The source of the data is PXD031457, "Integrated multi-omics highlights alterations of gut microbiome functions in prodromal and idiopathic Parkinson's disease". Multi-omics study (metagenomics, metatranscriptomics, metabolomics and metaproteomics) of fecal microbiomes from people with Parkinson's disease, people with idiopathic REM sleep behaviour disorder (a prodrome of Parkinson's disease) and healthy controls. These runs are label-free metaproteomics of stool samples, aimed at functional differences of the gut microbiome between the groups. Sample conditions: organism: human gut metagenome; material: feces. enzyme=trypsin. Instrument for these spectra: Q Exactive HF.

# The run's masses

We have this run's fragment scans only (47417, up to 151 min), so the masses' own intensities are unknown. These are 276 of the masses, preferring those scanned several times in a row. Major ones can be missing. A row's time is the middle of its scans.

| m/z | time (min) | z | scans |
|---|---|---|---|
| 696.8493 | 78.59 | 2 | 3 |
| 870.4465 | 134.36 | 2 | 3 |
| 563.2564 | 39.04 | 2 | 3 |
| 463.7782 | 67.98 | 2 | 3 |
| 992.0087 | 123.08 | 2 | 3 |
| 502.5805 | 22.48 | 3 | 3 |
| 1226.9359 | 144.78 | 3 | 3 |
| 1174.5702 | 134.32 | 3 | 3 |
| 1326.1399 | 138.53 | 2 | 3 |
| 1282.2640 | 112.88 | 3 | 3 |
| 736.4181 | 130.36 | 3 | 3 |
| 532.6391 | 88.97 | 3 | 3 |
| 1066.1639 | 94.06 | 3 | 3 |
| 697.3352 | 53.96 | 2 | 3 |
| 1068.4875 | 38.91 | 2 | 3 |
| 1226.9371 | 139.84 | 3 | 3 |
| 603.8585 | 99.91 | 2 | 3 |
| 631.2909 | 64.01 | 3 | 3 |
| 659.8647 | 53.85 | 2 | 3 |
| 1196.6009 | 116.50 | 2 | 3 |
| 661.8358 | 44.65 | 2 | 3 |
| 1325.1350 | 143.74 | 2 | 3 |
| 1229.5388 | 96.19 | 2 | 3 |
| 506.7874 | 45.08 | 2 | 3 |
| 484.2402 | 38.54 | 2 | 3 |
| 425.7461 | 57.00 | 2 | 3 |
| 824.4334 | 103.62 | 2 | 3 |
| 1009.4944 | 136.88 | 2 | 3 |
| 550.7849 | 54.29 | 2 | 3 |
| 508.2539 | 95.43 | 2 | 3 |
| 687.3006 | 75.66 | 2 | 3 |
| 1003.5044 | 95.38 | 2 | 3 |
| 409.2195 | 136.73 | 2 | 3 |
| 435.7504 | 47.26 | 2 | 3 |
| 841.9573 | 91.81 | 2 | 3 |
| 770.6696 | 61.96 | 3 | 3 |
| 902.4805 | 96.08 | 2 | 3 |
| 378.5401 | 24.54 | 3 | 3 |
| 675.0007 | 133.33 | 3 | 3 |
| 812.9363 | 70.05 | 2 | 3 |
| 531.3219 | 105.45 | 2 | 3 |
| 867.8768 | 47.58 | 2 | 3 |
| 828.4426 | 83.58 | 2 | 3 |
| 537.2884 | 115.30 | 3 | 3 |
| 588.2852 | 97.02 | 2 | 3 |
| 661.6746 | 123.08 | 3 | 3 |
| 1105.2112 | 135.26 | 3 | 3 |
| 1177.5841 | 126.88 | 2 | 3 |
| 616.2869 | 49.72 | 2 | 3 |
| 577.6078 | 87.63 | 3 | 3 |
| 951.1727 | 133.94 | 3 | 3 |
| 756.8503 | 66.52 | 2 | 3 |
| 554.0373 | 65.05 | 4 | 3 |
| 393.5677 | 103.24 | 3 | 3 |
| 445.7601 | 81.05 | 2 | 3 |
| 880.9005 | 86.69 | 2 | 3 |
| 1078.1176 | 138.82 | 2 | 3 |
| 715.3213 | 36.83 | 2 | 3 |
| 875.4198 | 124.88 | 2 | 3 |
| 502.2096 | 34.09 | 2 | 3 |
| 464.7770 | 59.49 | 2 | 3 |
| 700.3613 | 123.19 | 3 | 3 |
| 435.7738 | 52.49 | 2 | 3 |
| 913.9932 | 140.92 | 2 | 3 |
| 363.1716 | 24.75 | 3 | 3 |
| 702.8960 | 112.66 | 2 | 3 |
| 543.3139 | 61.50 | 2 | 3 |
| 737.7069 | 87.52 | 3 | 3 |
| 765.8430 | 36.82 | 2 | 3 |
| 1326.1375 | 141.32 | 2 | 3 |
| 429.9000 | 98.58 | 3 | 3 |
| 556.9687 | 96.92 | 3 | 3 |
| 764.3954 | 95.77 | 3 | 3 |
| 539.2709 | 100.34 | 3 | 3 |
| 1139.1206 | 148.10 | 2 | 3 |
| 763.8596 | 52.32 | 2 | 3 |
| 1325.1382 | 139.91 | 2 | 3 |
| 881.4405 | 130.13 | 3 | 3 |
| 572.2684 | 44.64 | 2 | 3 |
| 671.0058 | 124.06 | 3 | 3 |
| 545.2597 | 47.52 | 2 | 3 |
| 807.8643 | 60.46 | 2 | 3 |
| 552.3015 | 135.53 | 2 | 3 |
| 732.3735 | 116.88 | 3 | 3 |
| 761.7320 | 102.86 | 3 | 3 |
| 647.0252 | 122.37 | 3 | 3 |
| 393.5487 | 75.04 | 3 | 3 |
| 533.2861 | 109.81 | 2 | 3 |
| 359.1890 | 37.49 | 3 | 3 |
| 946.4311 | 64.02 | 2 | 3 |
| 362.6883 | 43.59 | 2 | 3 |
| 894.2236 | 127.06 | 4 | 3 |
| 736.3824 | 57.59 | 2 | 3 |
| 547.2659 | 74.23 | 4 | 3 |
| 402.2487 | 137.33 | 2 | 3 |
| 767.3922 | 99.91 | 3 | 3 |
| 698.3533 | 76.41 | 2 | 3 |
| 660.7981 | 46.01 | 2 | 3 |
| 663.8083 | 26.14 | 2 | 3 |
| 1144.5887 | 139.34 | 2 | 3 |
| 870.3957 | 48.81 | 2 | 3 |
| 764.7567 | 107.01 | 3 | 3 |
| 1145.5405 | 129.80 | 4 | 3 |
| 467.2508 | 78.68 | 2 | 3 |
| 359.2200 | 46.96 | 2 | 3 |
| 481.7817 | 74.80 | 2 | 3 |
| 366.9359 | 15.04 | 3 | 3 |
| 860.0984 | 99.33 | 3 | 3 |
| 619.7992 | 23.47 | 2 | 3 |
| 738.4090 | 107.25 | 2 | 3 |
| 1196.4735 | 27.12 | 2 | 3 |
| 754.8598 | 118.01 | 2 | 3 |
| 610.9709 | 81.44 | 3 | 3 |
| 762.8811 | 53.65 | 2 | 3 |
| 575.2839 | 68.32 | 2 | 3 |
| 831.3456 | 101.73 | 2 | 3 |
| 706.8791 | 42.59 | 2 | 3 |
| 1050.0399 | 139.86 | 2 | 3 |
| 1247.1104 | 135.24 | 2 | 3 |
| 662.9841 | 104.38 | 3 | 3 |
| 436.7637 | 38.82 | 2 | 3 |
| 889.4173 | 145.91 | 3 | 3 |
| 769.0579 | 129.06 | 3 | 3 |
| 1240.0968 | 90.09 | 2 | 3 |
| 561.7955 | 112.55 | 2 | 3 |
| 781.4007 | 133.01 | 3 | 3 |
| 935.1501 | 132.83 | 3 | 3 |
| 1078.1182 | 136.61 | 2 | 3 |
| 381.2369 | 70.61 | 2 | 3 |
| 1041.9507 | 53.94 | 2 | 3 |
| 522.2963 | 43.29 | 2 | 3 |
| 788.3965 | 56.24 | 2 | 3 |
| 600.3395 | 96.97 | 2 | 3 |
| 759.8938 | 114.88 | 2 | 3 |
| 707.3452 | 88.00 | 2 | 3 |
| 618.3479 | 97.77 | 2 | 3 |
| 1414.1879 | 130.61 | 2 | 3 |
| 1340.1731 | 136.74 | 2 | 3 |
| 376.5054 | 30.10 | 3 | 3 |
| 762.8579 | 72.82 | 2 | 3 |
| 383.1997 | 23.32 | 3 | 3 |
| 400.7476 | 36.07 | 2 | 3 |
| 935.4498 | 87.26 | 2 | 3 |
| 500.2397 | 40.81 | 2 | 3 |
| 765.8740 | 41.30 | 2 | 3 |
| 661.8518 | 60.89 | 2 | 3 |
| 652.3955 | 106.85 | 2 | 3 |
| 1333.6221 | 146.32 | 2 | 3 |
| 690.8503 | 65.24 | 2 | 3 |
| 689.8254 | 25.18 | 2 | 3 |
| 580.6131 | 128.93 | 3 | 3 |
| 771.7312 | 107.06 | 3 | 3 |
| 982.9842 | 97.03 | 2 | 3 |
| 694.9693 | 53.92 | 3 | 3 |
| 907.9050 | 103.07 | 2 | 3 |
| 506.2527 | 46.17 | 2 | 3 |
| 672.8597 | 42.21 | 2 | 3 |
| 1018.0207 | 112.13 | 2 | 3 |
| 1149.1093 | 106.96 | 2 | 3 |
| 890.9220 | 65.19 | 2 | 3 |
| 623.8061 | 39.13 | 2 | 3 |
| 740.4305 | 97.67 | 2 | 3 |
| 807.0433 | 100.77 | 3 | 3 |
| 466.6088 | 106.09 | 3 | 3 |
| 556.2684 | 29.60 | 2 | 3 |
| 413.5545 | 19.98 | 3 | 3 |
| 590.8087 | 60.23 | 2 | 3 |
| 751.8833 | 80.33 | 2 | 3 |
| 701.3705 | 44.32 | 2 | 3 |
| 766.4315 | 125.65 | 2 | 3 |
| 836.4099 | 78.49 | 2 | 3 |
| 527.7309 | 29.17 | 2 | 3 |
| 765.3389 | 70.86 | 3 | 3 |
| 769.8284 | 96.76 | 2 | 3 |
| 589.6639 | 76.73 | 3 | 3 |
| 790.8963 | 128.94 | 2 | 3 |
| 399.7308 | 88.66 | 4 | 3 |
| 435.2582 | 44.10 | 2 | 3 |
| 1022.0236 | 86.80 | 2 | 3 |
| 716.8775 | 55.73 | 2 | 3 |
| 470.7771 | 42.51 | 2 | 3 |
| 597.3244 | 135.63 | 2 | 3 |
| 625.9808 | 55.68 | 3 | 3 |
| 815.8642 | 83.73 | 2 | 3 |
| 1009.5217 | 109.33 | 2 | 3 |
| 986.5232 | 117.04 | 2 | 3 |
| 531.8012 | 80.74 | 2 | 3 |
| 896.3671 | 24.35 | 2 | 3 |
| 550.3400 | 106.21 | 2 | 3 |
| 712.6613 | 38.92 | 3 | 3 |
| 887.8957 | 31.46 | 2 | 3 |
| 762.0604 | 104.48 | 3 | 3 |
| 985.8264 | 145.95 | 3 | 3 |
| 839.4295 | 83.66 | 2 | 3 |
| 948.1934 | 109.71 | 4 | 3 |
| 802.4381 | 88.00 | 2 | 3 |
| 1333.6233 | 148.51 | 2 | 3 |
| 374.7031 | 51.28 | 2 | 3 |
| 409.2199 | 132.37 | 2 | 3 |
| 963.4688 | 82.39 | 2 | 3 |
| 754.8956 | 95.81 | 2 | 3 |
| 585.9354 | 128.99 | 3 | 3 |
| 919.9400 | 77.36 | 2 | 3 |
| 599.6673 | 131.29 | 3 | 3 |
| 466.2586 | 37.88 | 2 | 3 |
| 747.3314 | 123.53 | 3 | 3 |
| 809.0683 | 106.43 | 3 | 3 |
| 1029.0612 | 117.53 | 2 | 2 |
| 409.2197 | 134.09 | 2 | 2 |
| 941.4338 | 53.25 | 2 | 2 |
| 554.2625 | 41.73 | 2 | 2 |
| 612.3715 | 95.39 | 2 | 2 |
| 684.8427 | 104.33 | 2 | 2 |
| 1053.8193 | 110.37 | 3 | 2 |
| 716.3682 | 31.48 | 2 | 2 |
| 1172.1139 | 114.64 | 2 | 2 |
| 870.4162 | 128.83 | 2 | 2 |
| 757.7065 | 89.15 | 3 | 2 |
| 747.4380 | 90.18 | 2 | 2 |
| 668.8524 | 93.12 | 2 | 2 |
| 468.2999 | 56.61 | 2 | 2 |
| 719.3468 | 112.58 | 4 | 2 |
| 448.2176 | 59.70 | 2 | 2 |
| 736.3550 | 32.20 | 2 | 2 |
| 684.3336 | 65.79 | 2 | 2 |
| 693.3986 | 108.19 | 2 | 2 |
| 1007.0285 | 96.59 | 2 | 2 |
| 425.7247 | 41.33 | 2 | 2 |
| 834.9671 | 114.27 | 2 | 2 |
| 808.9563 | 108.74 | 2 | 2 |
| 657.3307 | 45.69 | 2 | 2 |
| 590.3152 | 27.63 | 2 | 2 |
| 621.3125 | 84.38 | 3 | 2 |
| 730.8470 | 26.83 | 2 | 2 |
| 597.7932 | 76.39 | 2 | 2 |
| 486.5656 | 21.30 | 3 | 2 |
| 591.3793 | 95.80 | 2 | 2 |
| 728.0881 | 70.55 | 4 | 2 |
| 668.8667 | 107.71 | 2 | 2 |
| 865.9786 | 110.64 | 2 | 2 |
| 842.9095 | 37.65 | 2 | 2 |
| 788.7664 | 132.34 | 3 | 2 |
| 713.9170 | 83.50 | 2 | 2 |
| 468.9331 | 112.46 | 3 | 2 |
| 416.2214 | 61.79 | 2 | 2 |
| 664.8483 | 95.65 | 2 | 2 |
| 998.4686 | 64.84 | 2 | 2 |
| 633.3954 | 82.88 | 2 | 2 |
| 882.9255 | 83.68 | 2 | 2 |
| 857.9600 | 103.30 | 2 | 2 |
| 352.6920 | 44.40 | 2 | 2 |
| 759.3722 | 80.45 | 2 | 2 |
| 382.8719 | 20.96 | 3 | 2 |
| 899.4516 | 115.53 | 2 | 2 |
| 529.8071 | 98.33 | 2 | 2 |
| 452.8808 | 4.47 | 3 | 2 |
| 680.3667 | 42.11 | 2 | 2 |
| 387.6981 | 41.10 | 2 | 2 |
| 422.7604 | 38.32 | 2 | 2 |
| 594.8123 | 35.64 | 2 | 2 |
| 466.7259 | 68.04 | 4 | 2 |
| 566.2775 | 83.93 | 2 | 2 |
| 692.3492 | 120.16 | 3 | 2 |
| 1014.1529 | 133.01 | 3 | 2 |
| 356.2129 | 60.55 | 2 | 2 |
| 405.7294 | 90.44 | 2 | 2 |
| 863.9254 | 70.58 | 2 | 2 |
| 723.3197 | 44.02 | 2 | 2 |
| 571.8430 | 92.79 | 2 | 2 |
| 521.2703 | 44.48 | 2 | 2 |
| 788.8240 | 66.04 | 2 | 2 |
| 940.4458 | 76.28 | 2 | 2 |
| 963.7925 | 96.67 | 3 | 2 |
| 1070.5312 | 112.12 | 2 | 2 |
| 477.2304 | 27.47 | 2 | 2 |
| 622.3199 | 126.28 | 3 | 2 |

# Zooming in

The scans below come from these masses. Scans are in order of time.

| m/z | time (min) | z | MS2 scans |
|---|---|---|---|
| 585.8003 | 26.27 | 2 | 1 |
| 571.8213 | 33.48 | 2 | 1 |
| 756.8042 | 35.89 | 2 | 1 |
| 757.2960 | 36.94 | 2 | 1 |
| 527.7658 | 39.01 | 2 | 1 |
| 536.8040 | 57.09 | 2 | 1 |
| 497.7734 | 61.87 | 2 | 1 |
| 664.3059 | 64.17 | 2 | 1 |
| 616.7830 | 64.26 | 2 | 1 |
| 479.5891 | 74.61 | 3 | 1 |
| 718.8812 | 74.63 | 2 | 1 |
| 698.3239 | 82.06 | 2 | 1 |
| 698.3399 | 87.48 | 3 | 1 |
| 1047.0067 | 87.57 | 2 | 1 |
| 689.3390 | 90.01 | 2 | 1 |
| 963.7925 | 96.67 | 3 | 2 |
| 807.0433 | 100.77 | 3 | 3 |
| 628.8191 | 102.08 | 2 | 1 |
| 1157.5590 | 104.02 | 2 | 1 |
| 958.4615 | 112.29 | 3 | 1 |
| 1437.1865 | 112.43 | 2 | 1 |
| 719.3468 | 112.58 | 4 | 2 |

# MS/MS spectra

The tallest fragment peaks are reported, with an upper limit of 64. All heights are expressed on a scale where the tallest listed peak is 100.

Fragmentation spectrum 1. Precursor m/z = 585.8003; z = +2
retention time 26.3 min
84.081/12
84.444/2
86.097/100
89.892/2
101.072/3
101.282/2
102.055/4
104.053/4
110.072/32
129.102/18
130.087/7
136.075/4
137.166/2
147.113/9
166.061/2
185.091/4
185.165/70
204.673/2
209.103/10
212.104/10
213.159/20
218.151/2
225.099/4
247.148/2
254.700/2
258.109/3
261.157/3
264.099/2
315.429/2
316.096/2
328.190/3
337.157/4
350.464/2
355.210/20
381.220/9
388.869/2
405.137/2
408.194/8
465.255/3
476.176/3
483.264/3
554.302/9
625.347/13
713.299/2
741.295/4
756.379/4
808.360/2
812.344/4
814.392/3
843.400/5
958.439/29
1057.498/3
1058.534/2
Annotated peaks: 86.097 [imm. L/I], 185.165 [a2], 110.072 [imm. H], 958.439 [y9], 213.159 [b2], 355.210 [y3], 129.102 [y1-H2O], 625.347 [y6], 84.081 [imm. K-NH3], 209.103 [internal HA], 554.302 [y5], 147.113 [y1], 130.087 [y1-NH3], 843.400 [y8], 104.053 [imm. M], 756.379 [y7], 101.072 [imm. Q], 465.255 [y4-H2O], 1057.498 [y10], 483.264 [y4], 328.190 [b3], 218.151 [y2]
Peptide call: IVDSMAAQHAK, 0.99

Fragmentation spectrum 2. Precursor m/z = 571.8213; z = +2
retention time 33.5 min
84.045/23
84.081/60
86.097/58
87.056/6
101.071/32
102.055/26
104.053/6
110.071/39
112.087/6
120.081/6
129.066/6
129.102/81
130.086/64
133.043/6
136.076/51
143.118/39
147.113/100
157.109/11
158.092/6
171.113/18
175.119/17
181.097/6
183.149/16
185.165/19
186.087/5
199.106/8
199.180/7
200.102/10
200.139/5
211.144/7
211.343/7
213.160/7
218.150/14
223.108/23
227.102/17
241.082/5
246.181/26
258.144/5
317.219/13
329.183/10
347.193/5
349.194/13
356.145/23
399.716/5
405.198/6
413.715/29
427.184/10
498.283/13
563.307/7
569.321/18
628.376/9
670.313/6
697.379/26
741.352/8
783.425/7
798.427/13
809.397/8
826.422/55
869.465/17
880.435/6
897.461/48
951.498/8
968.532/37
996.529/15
Annotated peaks: 147.113 [y1], 129.102 [y1-H2O], 130.086 [y1-NH3], 84.081 [imm. K-NH3], 86.097 [imm. L/I], 826.422 [b7], 897.461 [b8], 143.118 [internal AV-CO], 968.532 [a9], 101.071 [imm. Q], 413.715 [b7(2+)], 246.181 [y2], 102.055 [imm. E], 697.379 [b6], 84.045 [imm. E-H2O], 569.321 [b5], 171.113 [internal AV], 869.465 [a8], 183.149 [internal PL-CO], 996.529 [b9], 317.219 [y3], 349.194 [b6(2+)], 498.283 [b4], 798.427 [a7], 200.102 [internal AQ], 809.397 [b7-NH3], 211.144 [internal PL], 563.307 [p-NH3(2+)], 880.435 [b8-NH3], 112.087 [imm. R-NH3], 104.053 [imm. M], 405.198 [b7-NH3(2+)]
Peptide call: RPLMAQEAVK, 0.99

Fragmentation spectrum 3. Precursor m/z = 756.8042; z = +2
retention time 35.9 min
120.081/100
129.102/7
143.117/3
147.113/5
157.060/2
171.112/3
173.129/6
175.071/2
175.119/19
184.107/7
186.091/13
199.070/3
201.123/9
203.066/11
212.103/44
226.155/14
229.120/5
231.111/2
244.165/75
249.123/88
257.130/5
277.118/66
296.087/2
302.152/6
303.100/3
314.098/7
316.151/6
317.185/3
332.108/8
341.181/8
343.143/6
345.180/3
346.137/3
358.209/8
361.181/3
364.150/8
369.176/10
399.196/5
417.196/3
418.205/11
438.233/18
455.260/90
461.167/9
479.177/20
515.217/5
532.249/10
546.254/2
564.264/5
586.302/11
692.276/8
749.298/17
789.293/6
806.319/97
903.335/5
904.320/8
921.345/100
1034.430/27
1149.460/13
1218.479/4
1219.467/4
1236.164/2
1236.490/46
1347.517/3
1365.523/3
Annotated peaks: 120.081 [imm. F], 921.345 [y9], 806.319 [y8], 249.123 [a2], 277.118 [b2], 1236.490 [y12], 1034.430 [y10], 479.177 [b4], 175.119 [y1], 749.298 [y7], 1149.460 [y11], 418.205 [y4], 203.066 [internal SD], 532.249 [y5], 201.123 [internal DI-CO], 461.167 [b4-H2O], 904.320 [y9-NH3], 364.150 [b3], 692.276 [y6], 332.108 [internal ESD], 314.098 [internal ESD-H2O], 316.151 [internal SDI], 789.293 [y8-NH3], 229.120 [internal DI], 903.335 [y9-H2O], 515.217 [y5-NH3], 1219.467 [y12-NH3], 1218.479 [y12-H2O], 361.181 [y3], 346.137 [b3-H2O], 1365.523 [y13], 1347.517 [y13-H2O], 175.071 [internal SD-CO]
Peptide call: FESDIDGGC[+57.0215]NGGER, 0.99

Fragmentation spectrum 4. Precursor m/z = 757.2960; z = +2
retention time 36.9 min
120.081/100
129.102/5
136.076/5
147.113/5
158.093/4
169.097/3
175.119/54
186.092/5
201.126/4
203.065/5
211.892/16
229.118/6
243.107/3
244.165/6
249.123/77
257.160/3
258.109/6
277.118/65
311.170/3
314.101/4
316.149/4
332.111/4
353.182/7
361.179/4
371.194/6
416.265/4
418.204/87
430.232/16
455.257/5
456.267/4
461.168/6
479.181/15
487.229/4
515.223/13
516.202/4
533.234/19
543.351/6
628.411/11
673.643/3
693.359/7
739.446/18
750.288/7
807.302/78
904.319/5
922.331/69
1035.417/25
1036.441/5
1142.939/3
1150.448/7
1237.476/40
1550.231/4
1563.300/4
Compared with scan 3, the neutral mass is about 0.98 Da heavier. The peaks in common include that scan's b2, b4, y1, y3 and y4. Shifted by that mass: that scan's y5 to 533.234, y7 to 750.288, y8 to 807.302, y9 to 922.331, y10 to 1035.417.
Annotated peaks: 120.081 [imm. F], 418.204 [y4], 807.302 [y8], 249.123 [a2], 922.331 [y9], 277.118 [b2], 175.119 [y1], 1237.476 [y12], 1035.417 [y10], 533.234 [y5], 479.181 [b4], 515.223 [y5-H2O], 750.288 [y7], 1150.448 [y11], 229.118 [internal DI], 461.168 [b4-H2O], 904.319 [y9-H2O], 203.065 [internal SD], 332.111 [internal ESD], 516.202 [y5-NH3], 314.101 [internal ESD-H2O], 158.093 [y1-NH3], 361.179 [y3], 316.149 [internal SDI]
Peptide call: FESDIDGGC[+57.0215]N[+0.9840]GGER, 0.99

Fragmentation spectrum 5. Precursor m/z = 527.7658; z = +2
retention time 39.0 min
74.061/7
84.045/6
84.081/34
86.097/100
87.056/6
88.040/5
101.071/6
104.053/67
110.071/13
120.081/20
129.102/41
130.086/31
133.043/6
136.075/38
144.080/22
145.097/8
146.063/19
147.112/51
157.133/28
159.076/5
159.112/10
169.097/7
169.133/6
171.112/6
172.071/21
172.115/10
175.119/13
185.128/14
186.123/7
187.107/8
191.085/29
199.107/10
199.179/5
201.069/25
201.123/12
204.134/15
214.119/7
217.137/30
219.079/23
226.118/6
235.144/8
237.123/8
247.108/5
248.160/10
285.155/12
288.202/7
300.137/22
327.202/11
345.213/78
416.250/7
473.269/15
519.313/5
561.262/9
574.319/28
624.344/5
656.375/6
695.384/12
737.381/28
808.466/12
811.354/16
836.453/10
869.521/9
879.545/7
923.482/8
Annotated peaks: 345.213 [y3], 104.053 [imm. M], 147.112 [y1], 129.102 [y1-H2O], 136.075 [imm. Y], 84.081 [imm. K-NH3], 130.086 [y1-NH3], 191.085 [a2], 574.319 [y6], 737.381 [y7], 201.069 [b2-H2O], 219.079 [b2], 300.137 [b3-H2O], 473.269 [y5], 327.202 [y3-H2O], 199.107 [internal PT], 159.112 [internal SV-CO], 248.160 [y2], 836.453 [y8], 187.107 [internal SV], 923.482 [y9], 74.061 [imm. T], 169.097 [internal AP], 416.250 [y4], 171.112 [internal PT-CO], 226.118 [internal GAP], 159.076 [internal TG]
Peptide call: MSVYTGAPTK, 0.99

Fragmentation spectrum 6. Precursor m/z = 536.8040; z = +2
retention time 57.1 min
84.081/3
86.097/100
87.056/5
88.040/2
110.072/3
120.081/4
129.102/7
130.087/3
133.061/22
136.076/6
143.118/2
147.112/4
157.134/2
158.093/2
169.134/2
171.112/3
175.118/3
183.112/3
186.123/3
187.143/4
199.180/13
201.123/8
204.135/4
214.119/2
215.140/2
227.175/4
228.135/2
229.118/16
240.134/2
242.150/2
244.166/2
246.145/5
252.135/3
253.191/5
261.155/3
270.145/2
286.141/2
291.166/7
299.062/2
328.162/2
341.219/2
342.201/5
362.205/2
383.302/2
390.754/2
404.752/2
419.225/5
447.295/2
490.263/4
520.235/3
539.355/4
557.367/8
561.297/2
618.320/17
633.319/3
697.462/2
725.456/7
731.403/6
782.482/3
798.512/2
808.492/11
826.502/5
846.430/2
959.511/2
Annotated peaks: 86.097 [imm. L/I], 618.320 [y8], 229.118 [b2], 199.180 [internal II-CO], 201.123 [a2], 291.166 [y3], 129.102 [y1-H2O], 731.403 [y9], 342.201 [b3], 419.225 [y5], 490.263 [y6], 147.112 [y1], 227.175 [internal II], 204.135 [y2], 84.081 [imm. K-NH3], 186.123 [y2-H2O], 171.112 [internal IG], 130.087 [y1-NH3], 561.297 [y7], 143.118 [internal IG-CO], 362.205 [y4], 959.511 [y11], 88.040 [imm. D], 242.150 [internal IGA]
Peptide call: IDIIGAAGASGK, 0.99

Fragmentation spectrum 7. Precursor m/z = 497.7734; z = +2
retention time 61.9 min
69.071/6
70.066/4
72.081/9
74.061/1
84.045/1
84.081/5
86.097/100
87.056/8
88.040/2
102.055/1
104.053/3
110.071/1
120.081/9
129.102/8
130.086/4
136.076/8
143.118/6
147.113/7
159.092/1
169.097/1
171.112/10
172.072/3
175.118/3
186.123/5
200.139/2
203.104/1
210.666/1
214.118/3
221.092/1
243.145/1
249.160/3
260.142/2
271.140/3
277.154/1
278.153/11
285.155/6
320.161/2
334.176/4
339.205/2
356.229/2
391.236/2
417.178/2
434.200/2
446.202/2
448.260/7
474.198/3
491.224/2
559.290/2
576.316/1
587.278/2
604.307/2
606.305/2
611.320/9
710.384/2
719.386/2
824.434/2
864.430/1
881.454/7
Annotated peaks: 86.097 [imm. L/I], 278.153 [y2], 171.112 [b2], 611.320 [y5], 72.081 [imm. V], 136.076 [imm. Y], 129.102 [y1-H2O], 87.056 [imm. N], 448.260 [y4], 147.113 [y1], 881.454 [y8], 285.155 [b3], 143.118 [a2], 84.081 [imm. K-NH3], 186.123 [internal NV-CO], 334.176 [internal YGI], 130.086 [y1-NH3], 271.140 [internal GNV], 172.072 [internal GN], 104.053 [imm. M], 214.118 [internal NV], 604.307 [b6], 587.278 [b6-NH3], 710.384 [y6], 391.236 [y3], 824.434 [y7], 434.200 [internal GNVY], 320.161 [internal VYG], 260.142 [y2-H2O], 864.430 [y8-NH3], 576.316 [a6], 221.092 [internal YG]
Peptide call: IGNVYGIMK, 0.99

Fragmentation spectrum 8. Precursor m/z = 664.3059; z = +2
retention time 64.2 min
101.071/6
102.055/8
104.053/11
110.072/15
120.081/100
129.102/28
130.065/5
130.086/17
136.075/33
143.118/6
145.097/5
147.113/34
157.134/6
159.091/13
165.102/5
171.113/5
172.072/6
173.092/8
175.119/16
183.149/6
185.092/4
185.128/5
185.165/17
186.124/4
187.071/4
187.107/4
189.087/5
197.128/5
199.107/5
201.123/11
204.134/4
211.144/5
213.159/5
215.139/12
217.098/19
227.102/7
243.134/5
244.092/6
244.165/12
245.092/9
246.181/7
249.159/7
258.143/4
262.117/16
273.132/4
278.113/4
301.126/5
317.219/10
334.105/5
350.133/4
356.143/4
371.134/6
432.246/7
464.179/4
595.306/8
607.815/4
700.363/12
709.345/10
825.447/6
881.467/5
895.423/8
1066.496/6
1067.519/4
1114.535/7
Annotated peaks: 120.081 [imm. F], 147.113 [y1], 136.075 [imm. Y], 129.102 [y1-H2O], 130.086 [y1-NH3], 262.117 [b2], 159.091 [imm. W], 709.345 [y6], 317.219 [y3], 245.092 [b2-NH3], 595.306 [y5], 895.423 [y7], 246.181 [y2], 432.246 [y4], 143.118 [internal AV-CO], 1066.496 [y9], 172.072 [internal NG], 301.126 [b3-H2O], 171.113 [internal AV], 464.179 [internal NYDA], 350.133 [internal YDA], 187.071 [internal DA], 278.113 [internal NY]
Peptide call: FNGNWNYDAVK, 0.99

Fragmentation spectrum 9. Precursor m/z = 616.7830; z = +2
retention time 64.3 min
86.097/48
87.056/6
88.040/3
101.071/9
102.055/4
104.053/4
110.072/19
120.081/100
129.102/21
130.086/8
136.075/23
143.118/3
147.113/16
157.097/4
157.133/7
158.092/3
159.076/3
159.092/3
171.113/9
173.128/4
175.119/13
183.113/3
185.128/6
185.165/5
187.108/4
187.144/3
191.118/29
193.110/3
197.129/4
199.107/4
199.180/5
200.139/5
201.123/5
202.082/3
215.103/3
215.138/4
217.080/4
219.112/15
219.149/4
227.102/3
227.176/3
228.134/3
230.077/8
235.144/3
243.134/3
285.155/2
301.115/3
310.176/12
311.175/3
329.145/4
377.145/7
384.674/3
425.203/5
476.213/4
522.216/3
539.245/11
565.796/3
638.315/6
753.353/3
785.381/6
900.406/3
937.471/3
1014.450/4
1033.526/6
Annotated peaks: 120.081 [imm. F], 191.118 [a2], 136.075 [imm. Y], 129.102 [y1-H2O], 147.113 [y1], 219.112 [b2], 310.176 [y2], 539.245 [y4], 130.086 [y1-NH3], 230.077 [internal ND], 377.145 [internal NDF], 87.056 [imm. N], 638.315 [y5], 785.381 [y6], 425.203 [y3], 1014.450 [y8], 329.145 [internal VND], 476.213 [internal NDFV], 900.406 [y7], 522.216 [y4-NH3], 88.040 [imm. D], 202.082 [internal ND-CO], 301.115 [internal AND]
Peptide call: FANDFVNDYK, 0.99

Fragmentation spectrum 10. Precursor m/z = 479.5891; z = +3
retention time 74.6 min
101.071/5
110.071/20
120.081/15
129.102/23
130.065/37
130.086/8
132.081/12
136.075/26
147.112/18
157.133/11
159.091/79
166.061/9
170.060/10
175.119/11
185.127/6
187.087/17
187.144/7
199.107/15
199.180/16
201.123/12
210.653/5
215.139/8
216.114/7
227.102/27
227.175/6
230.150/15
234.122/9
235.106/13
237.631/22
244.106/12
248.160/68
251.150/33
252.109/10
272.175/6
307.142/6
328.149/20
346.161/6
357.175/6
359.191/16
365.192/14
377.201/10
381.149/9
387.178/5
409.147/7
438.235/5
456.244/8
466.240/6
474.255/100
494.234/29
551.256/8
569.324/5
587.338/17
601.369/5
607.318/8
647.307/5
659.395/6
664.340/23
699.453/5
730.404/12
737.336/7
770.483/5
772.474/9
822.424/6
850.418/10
Annotated peaks: 474.255 [y4], 159.091 [imm. W], 248.160 [y2], 251.150 [b2], 494.234 [b4], 227.102 [internal PE], 129.102 [y1-H2O], 664.340 [b6], 237.631 [y4(2+)], 328.149 [internal PET], 110.071 [imm. H], 147.112 [y1], 587.338 [y5], 359.191 [y3-H2O], 199.107 [internal PE-CO], 230.150 [y2-H2O], 365.192 [b3], 244.106 [internal GW], 252.109 [internal HN], 377.201 [y3], 850.418 [b7], 381.149 [internal HNE], 456.244 [y4-H2O], 130.086 [y1-NH3], 607.318 [b5], 216.114 [internal GW-CO], 822.424 [a7], 466.240 [a4], 357.175 [internal NEL], 569.324 [y5-H2O], 647.307 [b6-NH3]
Peptide call: IHNELGWLPETK, 0.99

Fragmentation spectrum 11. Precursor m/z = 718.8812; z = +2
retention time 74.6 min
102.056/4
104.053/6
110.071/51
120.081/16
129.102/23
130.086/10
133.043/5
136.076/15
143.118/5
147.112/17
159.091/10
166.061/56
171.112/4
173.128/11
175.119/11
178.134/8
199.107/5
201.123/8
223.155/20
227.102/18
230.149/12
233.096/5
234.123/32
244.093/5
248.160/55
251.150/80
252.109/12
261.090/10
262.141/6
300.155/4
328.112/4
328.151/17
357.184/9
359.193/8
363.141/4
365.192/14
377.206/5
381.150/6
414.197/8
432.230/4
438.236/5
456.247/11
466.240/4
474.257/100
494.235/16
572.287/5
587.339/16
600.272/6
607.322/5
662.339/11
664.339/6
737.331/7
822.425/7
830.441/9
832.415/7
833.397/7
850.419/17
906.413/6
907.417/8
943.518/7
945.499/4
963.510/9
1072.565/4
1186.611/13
Same neutral mass as scan 10, in a different charge state and at about the same time. Recurring here: that scan's b5, b6, b7, y1, y2, y3, y4 and y5.
Annotated peaks: 474.257 [y4], 251.150 [b2], 248.160 [y2], 110.071 [imm. H], 129.102 [y1-H2O], 223.155 [a2], 227.102 [internal PE], 147.112 [y1], 850.419 [b7], 328.151 [internal PET], 587.339 [y5], 494.235 [b4], 365.192 [b3], 1186.611 [y10], 230.149 [y2-H2O], 252.109 [internal HN], 662.339 [y11(2+)], 456.247 [y4-H2O], 159.091 [imm. W], 130.086 [y1-NH3], 963.510 [b8], 830.441 [y7], 359.193 [y3-H2O], 414.197 [internal NELG], 822.425 [a7], 833.397 [b7-NH3], 832.415 [b7-H2O], 943.518 [y8], 381.150 [internal HNE], 664.339 [b6], 244.093 [internal NE], 607.322 [b5], 199.107 [internal PE-CO], 377.206 [y3], 143.118 [internal LG-CO], 300.155 [internal ELG], 466.240 [a4], 171.112 [internal LG], 363.141 [internal HNE-H2O], 945.499 [b8-H2O], 1072.565 [y9], 102.056 [imm. E]
Peptide call: IHNELGWLPETK, 0.99

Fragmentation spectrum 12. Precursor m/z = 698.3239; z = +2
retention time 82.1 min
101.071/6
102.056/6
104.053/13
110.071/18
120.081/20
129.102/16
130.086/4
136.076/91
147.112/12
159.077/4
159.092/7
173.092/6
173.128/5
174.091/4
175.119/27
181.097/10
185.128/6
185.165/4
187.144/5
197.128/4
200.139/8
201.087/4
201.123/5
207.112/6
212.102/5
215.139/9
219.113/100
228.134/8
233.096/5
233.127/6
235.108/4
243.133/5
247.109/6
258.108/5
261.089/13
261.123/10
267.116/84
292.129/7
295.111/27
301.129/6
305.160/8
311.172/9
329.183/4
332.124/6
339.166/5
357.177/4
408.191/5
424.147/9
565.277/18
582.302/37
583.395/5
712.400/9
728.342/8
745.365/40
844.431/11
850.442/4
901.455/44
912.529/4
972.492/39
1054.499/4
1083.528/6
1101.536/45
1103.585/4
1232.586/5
Annotated peaks: 136.076 [imm. Y], 267.116 [a2], 1101.536 [y9], 901.455 [y7], 745.365 [y5], 972.492 [y8], 582.302 [y4], 175.119 [y1], 295.111 [b2], 120.081 [imm. F], 565.277 [y4-NH3], 104.053 [imm. M], 261.089 [internal ME], 844.431 [y6], 261.123 [internal YP], 305.160 [y2-NH3], 728.342 [y5-NH3], 228.134 [internal AGV], 173.092 [internal EA-CO], 102.056 [imm. E], 233.127 [internal YP-CO], 332.124 [internal MEA], 1083.528 [y9-H2O], 233.096 [internal ME-CO], 408.191 [internal PYF], 258.108 [internal EAG], 1232.586 [y10], 201.087 [internal EA], 357.177 [internal EAGV]
Peptide call: YMEAGVYPYFR, 0.99

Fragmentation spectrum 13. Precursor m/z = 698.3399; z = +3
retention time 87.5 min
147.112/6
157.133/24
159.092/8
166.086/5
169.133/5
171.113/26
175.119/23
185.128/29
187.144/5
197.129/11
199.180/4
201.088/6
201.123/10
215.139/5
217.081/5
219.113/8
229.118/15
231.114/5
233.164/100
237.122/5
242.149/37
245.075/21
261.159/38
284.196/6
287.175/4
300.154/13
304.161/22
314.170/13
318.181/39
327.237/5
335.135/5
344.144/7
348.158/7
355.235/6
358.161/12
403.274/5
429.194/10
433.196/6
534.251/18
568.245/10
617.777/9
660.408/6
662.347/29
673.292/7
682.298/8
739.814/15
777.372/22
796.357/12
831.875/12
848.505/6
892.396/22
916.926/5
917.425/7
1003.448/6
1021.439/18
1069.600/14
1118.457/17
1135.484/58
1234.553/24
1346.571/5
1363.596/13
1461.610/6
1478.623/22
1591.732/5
Annotated peaks: 233.164 [a2], 1135.484 [y9], 318.181 [b3], 261.159 [b2], 242.149 [internal GLA], 185.128 [internal LA], 662.347 [y5], 171.113 [internal LG], 1234.553 [y10], 157.133 [internal LA-CO], 175.119 [y1], 304.161 [y2], 1478.623 [y12], 892.396 [y7], 777.372 [y6], 245.075 [internal DE], 1021.439 [y8], 534.251 [y4], 1118.457 [y9-NH3], 739.814 [y12(2+)], 229.118 [internal LD], 1363.596 [y11], 300.154 [internal ALD], 358.161 [internal LDE], 831.875 [y14(2+)], 796.357 [y13(2+)], 429.194 [internal ALDE], 201.123 [internal LD-CO], 568.245 [y9(2+)], 617.777 [y10(2+)], 682.298 [y11(2+)], 917.425 [y16(2+)+i], 344.144 [internal DEV], 673.292 [y11-H2O(2+)], 284.196 [internal LGL], 355.235 [internal LGLA], 916.926 [y16(2+)], 217.081 [internal DE-CO], 1346.571 [y11-NH3]
Peptide call: FLGLALDEVNEDDKTEER, 0.99

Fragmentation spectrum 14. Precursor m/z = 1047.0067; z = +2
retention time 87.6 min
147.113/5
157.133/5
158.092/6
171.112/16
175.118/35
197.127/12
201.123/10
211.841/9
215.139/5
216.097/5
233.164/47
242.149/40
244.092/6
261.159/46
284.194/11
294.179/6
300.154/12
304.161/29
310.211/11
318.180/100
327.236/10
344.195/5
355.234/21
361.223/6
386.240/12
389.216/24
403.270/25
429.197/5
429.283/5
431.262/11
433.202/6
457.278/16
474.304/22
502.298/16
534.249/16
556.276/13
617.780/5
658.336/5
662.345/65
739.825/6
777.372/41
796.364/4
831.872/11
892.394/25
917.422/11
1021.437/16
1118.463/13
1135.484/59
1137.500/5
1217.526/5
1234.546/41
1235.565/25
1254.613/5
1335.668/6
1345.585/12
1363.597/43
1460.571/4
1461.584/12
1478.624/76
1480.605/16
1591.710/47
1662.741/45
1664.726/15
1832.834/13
Same neutral mass as scan 13, in a different charge state and at about the same time. Recurring here: scan 13's y9, y10, y10(2+), y11, y12, y12(2+), y13(2+) and y14(2+).
Annotated peaks: 318.180 [b3], 1478.624 [y12], 662.345 [y5], 1135.484 [y9], 233.164 [a2], 1591.710 [y13], 261.159 [b2], 1662.741 [y14], 1363.597 [y11], 777.372 [y6], 1234.546 [y10], 242.149 [internal GLA], 175.118 [y1], 304.161 [y2], 403.270 [a4], 892.394 [y7], 474.304 [a5], 355.234 [internal LGLA], 1021.437 [y8], 502.298 [b5], 534.249 [y4], 171.112 [internal LG], 1118.463 [y9-NH3], 1832.834 [y16], 1461.584 [y12-NH3], 300.154 [internal ALD], 1345.585 [y11-H2O], 431.262 [b4], 831.872 [y14(2+)], 284.194 [internal LGL], 739.825 [y12(2+)], 158.092 [y1-NH3], 244.092 [internal NE], 433.202 [y3], 429.197 [internal ALDE], 1217.526 [y10-NH3], 216.097 [internal NE-CO], 617.780 [y10(2+)], 796.364 [y13(2+)]
Peptide call: FLGLALDEVNEDDKTEER, 0.99

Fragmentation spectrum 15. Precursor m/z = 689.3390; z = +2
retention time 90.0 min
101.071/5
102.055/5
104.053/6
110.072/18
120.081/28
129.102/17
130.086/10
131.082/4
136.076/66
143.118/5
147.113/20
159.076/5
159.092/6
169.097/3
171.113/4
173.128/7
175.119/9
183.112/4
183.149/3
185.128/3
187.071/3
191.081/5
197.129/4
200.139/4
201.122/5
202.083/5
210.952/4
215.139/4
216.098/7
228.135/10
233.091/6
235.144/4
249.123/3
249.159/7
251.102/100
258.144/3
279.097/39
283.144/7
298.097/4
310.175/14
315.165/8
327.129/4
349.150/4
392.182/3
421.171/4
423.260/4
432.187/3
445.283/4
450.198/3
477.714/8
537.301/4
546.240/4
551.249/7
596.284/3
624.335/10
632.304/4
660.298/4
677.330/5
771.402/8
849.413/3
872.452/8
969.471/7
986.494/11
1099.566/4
Annotated peaks: 251.102 [a2], 136.076 [imm. Y], 279.097 [b2], 120.081 [imm. F], 147.113 [y1], 129.102 [y1-H2O], 310.175 [y2], 986.494 [y8], 624.335 [y5], 130.086 [y1-NH3], 228.135 [internal LN], 771.402 [y6], 872.452 [y7], 315.165 [internal SNI], 216.098 [internal NT], 969.471 [y8-NH3], 202.083 [internal SN], 200.139 [internal LN-CO], 537.301 [y4], 423.260 [y3], 349.150 [internal FSN], 249.123 [internal TF], 392.182 [b3], 450.198 [internal NTFS]
Peptide call: DYLNTFSNIYK, 0.99

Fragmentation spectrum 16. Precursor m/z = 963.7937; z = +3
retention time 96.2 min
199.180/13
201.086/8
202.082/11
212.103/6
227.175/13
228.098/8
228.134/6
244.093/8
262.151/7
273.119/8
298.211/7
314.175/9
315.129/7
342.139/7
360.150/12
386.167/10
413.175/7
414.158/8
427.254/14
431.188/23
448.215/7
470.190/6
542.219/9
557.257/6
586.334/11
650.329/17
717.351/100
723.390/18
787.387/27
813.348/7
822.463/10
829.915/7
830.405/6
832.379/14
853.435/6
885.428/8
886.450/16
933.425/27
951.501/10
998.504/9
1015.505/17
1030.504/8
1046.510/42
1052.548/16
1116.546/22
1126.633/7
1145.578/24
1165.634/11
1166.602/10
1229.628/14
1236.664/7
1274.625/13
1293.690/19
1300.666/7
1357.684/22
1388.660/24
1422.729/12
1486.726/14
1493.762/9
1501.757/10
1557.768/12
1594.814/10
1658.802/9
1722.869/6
Annotated peaks: 787.387 [y6], 431.188 [b5], 1116.546 [y9], 1357.684 [y12], 1293.690 [y12-CH4SO], 723.390 [y6-CH4SO], 650.329 [y5], 1015.505 [y8], 886.450 [y7], 1052.548 [y9-CH4SO], 1486.726 [y13], 1229.628 [y10], 1422.729 [y13-CH4SO], 1557.768 [y14], 360.150 [b4], 1165.634 [y10-CH4SO], 586.334 [y5-CH4SO], 822.463 [y7-CH4SO], 1594.814 [y15-CH4SO], 951.501 [y8-CH4SO], 1658.802 [y15], 542.219 [b6-NH3], 1493.762 [y14-CH4SO], 998.504 [y19-CH4SO(2+)], 885.428 [y16-NH3(2+)], 414.158 [b5-NH3], 228.098 [b3-H2O], 1030.504 [y19(2+)], 273.119 [internal SNA], 342.139 [b4-H2O], 413.175 [b5-H2O], 315.129 [internal AQD], 1236.664 [y11-CH4SO], 1300.666 [y11], 829.915 [y15(2+)], 813.348 [b9-NH3], 1722.869 [y16-CH4SO]
Peptide call: ASSNAQDGVSSVQTAEGALTEVHSM[+15.9949]LQR, 0.99
Likely interfering peptide: LIAELNEVLTDPATGESR (2+, m/z 964.50): 227.175 [b2], 262.151 [y2], 298.211 [b3], 427.254 [b4], 448.215 [y4], 717.351 [y7], 832.379 [y8], 933.425 [y9], 1046.510 [y10], 1145.578 [y11], 1274.625 [y12], 1388.660 [y13], 1501.757 [y14]

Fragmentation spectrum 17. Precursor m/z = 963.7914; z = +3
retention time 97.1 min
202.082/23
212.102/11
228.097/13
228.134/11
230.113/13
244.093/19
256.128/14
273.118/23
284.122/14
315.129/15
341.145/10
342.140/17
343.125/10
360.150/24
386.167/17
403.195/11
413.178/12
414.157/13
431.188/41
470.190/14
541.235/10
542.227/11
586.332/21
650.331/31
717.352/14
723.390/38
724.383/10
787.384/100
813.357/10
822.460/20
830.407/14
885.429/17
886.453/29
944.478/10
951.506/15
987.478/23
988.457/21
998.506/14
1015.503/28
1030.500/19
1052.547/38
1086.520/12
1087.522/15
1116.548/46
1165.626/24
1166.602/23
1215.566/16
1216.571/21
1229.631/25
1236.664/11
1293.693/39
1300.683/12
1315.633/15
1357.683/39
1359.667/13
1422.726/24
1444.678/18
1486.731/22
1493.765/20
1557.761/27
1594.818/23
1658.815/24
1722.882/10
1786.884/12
Same precursor as scan 16. The peaks in common include that scan's y9, y10, y11, y12, y13, y14, y15 and y19(2+).
Annotated peaks: 787.384 [y6], 1116.548 [y9], 431.188 [b5], 1357.683 [y12], 1293.693 [y12-CH4SO], 1052.547 [y9-CH4SO], 723.390 [y6-CH4SO], 650.331 [y5], 886.453 [y7], 1015.503 [y8], 1557.761 [y14], 1229.631 [y10], 1422.726 [y13-CH4SO], 360.150 [b4], 1658.815 [y15], 1165.626 [y10-CH4SO], 202.082 [internal SN], 273.118 [internal SNA], 1594.818 [y15-CH4SO], 1486.731 [y13], 586.332 [y5-CH4SO], 822.460 [y7-CH4SO], 1493.765 [y14-CH4SO], 1030.500 [y19(2+)], 244.093 [internal QD], 342.140 [b4-H2O], 885.429 [y16-NH3(2+)], 951.506 [y8-CH4SO], 315.129 [internal AQD], 998.506 [y19-CH4SO(2+)], 230.113 [internal QT], 228.097 [b3-H2O], 414.157 [b5-NH3], 1786.884 [y16], 413.178 [b5-H2O], 1300.683 [y11], 1236.664 [y11-CH4SO], 542.227 [b6-NH3], 403.195 [a5], 212.102 [internal QT-H2O], 228.134 [internal VQ], 1722.882 [y16-CH4SO], 343.125 [b4-NH3], 541.235 [b6-H2O]
Peptide call: ASSNAQDGVSSVQTAEGALTEVHSM[+15.9949]LQR, 0.99

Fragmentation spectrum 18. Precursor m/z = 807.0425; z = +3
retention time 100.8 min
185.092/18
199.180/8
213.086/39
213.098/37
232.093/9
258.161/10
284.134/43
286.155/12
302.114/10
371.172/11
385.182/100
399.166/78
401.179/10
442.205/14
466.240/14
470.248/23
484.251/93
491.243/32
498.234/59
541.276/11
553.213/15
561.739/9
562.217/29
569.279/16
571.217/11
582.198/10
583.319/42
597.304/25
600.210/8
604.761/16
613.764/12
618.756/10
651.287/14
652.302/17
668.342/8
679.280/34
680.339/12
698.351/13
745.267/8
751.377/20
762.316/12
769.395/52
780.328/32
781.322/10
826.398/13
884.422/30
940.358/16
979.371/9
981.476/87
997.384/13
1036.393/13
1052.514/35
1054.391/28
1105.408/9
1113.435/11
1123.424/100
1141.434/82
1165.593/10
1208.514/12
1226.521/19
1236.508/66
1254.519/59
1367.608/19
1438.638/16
Annotated peaks: -
Peptide call: no reliable match

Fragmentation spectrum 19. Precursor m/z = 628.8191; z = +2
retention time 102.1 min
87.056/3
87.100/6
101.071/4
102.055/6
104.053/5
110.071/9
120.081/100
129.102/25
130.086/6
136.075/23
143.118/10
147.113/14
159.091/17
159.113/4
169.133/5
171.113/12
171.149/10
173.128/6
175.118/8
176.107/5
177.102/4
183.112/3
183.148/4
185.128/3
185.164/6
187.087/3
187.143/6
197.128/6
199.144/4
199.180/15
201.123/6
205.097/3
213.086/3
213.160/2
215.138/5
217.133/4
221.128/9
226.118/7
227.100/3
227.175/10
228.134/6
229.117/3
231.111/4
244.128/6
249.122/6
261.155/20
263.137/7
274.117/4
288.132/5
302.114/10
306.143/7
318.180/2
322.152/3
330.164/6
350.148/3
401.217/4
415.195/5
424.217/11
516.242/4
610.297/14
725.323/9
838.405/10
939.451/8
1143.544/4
Annotated peaks: 120.081 [imm. F], 129.102 [y1-H2O], 136.075 [imm. Y], 261.155 [y2], 159.091 [imm. W], 147.113 [y1], 610.297 [y4], 171.113 [b2], 424.217 [y3], 302.114 [internal DW], 143.118 [a2], 838.405 [y6], 725.323 [y5], 221.128 [internal FT-CO], 939.451 [y7], 306.143 [internal GFT], 249.122 [internal FT], 130.086 [y1-NH3], 330.164 [internal TLD], 197.128 [internal TL-H2O], 201.123 [internal LD-CO], 244.128 [y2-NH3], 187.143 [internal TL-CO], 415.195 [internal LDW], 215.138 [internal TL], 288.132 [internal GFT-H2O], 177.102 [internal GF-CO], 274.117 [internal DW-CO], 231.111 [internal FT-H2O], 516.242 [internal TLDW], 401.217 [b4-H2O], 1143.544 [y9], 205.097 [internal GF], 322.152 [internal WY-CO], 229.117 [internal LD], 87.056 [imm. N], 350.148 [internal WY], 318.180 [b3]
Peptide call: LGFTLDWYNK, 0.99

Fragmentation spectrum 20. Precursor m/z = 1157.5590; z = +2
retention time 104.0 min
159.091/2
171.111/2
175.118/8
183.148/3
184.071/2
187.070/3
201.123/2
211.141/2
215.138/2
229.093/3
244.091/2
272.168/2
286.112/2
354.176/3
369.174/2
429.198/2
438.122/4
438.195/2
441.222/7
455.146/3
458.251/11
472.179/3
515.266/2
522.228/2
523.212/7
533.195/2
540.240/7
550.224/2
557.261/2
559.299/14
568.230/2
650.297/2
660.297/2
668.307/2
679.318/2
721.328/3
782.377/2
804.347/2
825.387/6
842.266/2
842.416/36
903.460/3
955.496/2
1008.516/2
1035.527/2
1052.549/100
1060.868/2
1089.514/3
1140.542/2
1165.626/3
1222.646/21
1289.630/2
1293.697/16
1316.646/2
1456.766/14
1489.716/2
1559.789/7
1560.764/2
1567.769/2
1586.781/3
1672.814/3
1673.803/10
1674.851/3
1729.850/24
Annotated peaks: 1052.549 [y9], 842.416 [y7], 1729.850 [y16], 1222.646 [y11], 1293.697 [y12], 1456.766 [y13], 559.299 [y4], 458.251 [y3], 175.118 [y1], 441.222 [y3-NH3], 825.387 [y7-NH3], 229.093 [internal NN], 1672.814 [y15], 187.070 [b2], 1165.626 [y10], 472.179 [b5], 455.146 [b5-NH3], 183.148 [internal IP-CO], 211.141 [internal IP], 1567.769 [y14-H2O], 1035.527 [y9-NH3], 159.091 [imm. W], 244.091 [internal EN], 568.230 [b6-NH3], 286.112 [internal NNG], 171.111 [internal GI], 955.496 [y8]
Peptide call: GENNGIGSEYAGIPLPGETPWR, 0.99

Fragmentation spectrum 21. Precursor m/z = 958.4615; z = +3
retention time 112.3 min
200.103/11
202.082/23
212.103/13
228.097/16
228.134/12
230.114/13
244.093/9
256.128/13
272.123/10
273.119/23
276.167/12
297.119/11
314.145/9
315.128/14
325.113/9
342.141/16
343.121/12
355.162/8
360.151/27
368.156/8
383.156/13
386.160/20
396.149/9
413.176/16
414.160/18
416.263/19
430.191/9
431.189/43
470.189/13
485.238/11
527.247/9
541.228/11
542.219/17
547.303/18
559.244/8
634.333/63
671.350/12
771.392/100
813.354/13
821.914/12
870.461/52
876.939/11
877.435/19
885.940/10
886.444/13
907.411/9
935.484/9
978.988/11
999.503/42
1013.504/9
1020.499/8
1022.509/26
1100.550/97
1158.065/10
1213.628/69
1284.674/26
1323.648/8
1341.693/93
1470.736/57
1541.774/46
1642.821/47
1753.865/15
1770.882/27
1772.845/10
Against scan 17, this peptide measures about 15.99 Da lighter. Recurring here: that scan's b4 and b5. Shifted by that mass: that scan's y5 to 634.333, y6 to 771.392, y7 to 870.461, y8 to 999.503, y9 to 1100.550.
Annotated peaks: 771.392 [y6], 1100.550 [y9], 1341.693 [y12], 1213.628 [y10], 634.333 [y5], 1470.736 [y13], 870.461 [y7], 1642.821 [y15], 1541.774 [y14], 431.189 [b5], 999.503 [y8], 360.151 [b4], 1770.882 [y16], 1284.674 [y11], 1022.509 [y19(2+)], 273.119 [internal SNA], 202.082 [internal SN], 877.435 [y16-NH3(2+)], 416.263 [y3], 547.303 [y4], 414.160 [b5-NH3], 542.219 [b6-NH3], 413.176 [b5-H2O], 342.141 [b4-H2O], 228.097 [b3-H2O], 1753.865 [y16-NH3], 315.128 [internal AQD], 230.114 [internal QT], 886.444 [y16(2+)+i], 212.103 [internal QT-H2O], 671.350 [y12(2+)], 228.134 [internal VQ], 343.121 [b4-NH3], 821.914 [y15(2+)], 200.103 [internal AQ], 876.939 [y16-H2O(2+)], 978.988 [y18(2+)], 885.940 [y16(2+)], 272.123 [internal DGV], 1158.065 [y22(2+)], 1013.504 [y19-H2O(2+)], 430.191 [internal QTAE], 314.145 [internal NAQ], 244.093 [internal QD], 935.484 [y17(2+)], 559.244 [b6]
Peptide call: ASSNAQDGVSSVQTAEGALTEVHSMLQR, 0.99

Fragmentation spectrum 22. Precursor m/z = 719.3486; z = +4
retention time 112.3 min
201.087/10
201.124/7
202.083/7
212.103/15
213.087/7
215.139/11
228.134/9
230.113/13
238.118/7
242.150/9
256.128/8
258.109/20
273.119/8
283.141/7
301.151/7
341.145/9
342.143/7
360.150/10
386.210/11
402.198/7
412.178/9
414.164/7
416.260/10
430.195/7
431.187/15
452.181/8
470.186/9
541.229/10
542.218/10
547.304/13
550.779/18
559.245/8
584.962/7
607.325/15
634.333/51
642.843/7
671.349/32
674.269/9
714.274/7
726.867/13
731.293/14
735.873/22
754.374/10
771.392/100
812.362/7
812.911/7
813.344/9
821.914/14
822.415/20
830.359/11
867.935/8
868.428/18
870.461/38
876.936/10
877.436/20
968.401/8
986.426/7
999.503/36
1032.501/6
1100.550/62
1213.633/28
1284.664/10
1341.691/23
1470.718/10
Annotated peaks: 771.392 [y6], 1100.550 [y9], 634.333 [y5], 870.461 [y7], 999.503 [y8], 671.349 [y12(2+)], 1213.633 [y10], 1341.691 [y12], 735.873 [y13(2+)], 822.415 [y15(2+)+i], 258.109 [internal AEG], 877.436 [y16-NH3(2+)], 550.779 [y9(2+)], 212.103 [internal QT-H2O], 607.325 [y10(2+)], 431.187 [b5], 821.914 [y15(2+)], 731.293 [b8], 230.113 [internal QT], 547.304 [y4], 726.867 [y13-H2O(2+)], 830.359 [b9], 215.139 [internal LT], 201.087 [internal AE], 360.150 [b4], 416.260 [y3], 876.936 [y16-H2O(2+)], 542.218 [b6-NH3], 1284.664 [y11], 228.134 [internal VQ], 674.269 [b7], 242.150 [internal LQ], 273.119 [internal SNA], 559.245 [b6], 430.195 [internal QTAE], 414.164 [b5-NH3], 642.843 [y11(2+)], 342.143 [b4-H2O], 283.141 [internal QTA-H2O], 812.911 [y15-H2O(2+)], 714.274 [b8-NH3], 202.083 [internal SN], 301.151 [internal QTA], 402.198 [internal SSVQ]
Peptide call: ASSNAQDGVSSVQTAEGALTEVHSMLQR picked at isotope +1, 0.99

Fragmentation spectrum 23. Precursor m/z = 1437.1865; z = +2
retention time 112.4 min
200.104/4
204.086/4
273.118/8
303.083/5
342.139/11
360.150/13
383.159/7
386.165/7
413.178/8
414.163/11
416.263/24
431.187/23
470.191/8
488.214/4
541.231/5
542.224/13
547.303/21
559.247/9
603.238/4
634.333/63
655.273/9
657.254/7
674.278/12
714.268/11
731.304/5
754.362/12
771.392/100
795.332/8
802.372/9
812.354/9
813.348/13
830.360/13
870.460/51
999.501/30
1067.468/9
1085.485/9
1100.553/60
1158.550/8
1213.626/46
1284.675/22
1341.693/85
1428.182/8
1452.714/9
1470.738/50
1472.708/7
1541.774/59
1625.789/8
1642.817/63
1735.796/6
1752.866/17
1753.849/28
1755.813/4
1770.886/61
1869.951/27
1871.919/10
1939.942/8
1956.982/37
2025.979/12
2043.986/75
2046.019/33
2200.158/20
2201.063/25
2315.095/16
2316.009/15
The same neutral mass as scan 21, at another charge and at about the same time. Recurring here: scan 21's y9, y10, y11, y12, y13, y14, y15 and y16.
Annotated peaks: 771.392 [y6], 1341.693 [y12], 2043.986 [y19], 634.333 [y5], 1642.817 [y15], 1770.886 [y16], 1100.553 [y9], 1541.774 [y14], 870.460 [y7], 1470.738 [y13], 1213.626 [y10], 1956.982 [y18], 999.501 [y8], 1753.849 [y16-NH3], 1869.951 [y17], 416.263 [y3], 431.187 [b5], 1284.675 [y11], 547.303 [y4], 1752.866 [y16-H2O], 542.224 [b6-NH3], 813.348 [b9-NH3], 360.150 [b4], 830.360 [b9], 2025.979 [y19-H2O], 754.362 [y6-NH3], 674.278 [b7], 714.268 [b8-NH3], 342.139 [b4-H2O], 414.163 [b5-NH3], 1085.485 [b12-H2O], 802.372 [a9], 1452.714 [y13-H2O], 559.247 [b6], 812.354 [b9-H2O], 273.118 [internal SNA], 413.178 [b5-H2O], 1625.789 [y15-NH3], 1939.942 [y18-NH3], 1428.182 [p-H2O(2+)], 657.254 [b7-NH3], 541.231 [b6-H2O], 731.304 [b8], 1755.813 [b19-H2O], 200.104 [internal AQ]
Peptide call: ASSNAQDGVSSVQTAEGALTEVHSMLQR, 0.99

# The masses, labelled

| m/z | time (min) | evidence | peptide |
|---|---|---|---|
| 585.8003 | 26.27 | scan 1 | IVDSMAAQHAK |
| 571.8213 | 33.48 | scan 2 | RPLMAQEAVK |
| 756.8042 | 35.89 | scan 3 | FESDIDGGC[+57.0215]NGGER |
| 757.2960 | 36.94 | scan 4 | FESDIDGGC[+57.0215]N[+0.9840]GGER |
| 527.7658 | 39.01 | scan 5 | MSVYTGAPTK |
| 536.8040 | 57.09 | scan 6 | IDIIGAAGASGK |
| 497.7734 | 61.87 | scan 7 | IGNVYGIMK |
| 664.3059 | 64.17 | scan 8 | FNGNWNYDAVK |
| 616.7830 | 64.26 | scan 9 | FANDFVNDYK |
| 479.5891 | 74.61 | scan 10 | IHNELGWLPETK |
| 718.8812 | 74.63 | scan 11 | IHNELGWLPETK |
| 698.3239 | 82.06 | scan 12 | YMEAGVYPYFR |
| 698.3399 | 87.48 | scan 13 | FLGLALDEVNEDDKTEER |
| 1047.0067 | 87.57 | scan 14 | FLGLALDEVNEDDKTEER |
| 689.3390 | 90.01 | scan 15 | DYLNTFSNIYK |
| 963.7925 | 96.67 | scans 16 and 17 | ASSNAQDGVSSVQTAEGALTEVHSM[+15.9949]LQR |
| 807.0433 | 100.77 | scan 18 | unassigned |
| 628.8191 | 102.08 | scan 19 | LGFTLDWYNK |
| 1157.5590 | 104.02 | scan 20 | GENNGIGSEYAGIPLPGETPWR |
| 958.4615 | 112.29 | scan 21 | ASSNAQDGVSSVQTAEGALTEVHSMLQR |
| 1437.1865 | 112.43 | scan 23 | ASSNAQDGVSSVQTAEGALTEVHSMLQR |
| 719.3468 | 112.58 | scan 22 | ASSNAQDGVSSVQTAEGALTEVHSMLQR picked at isotope +1 |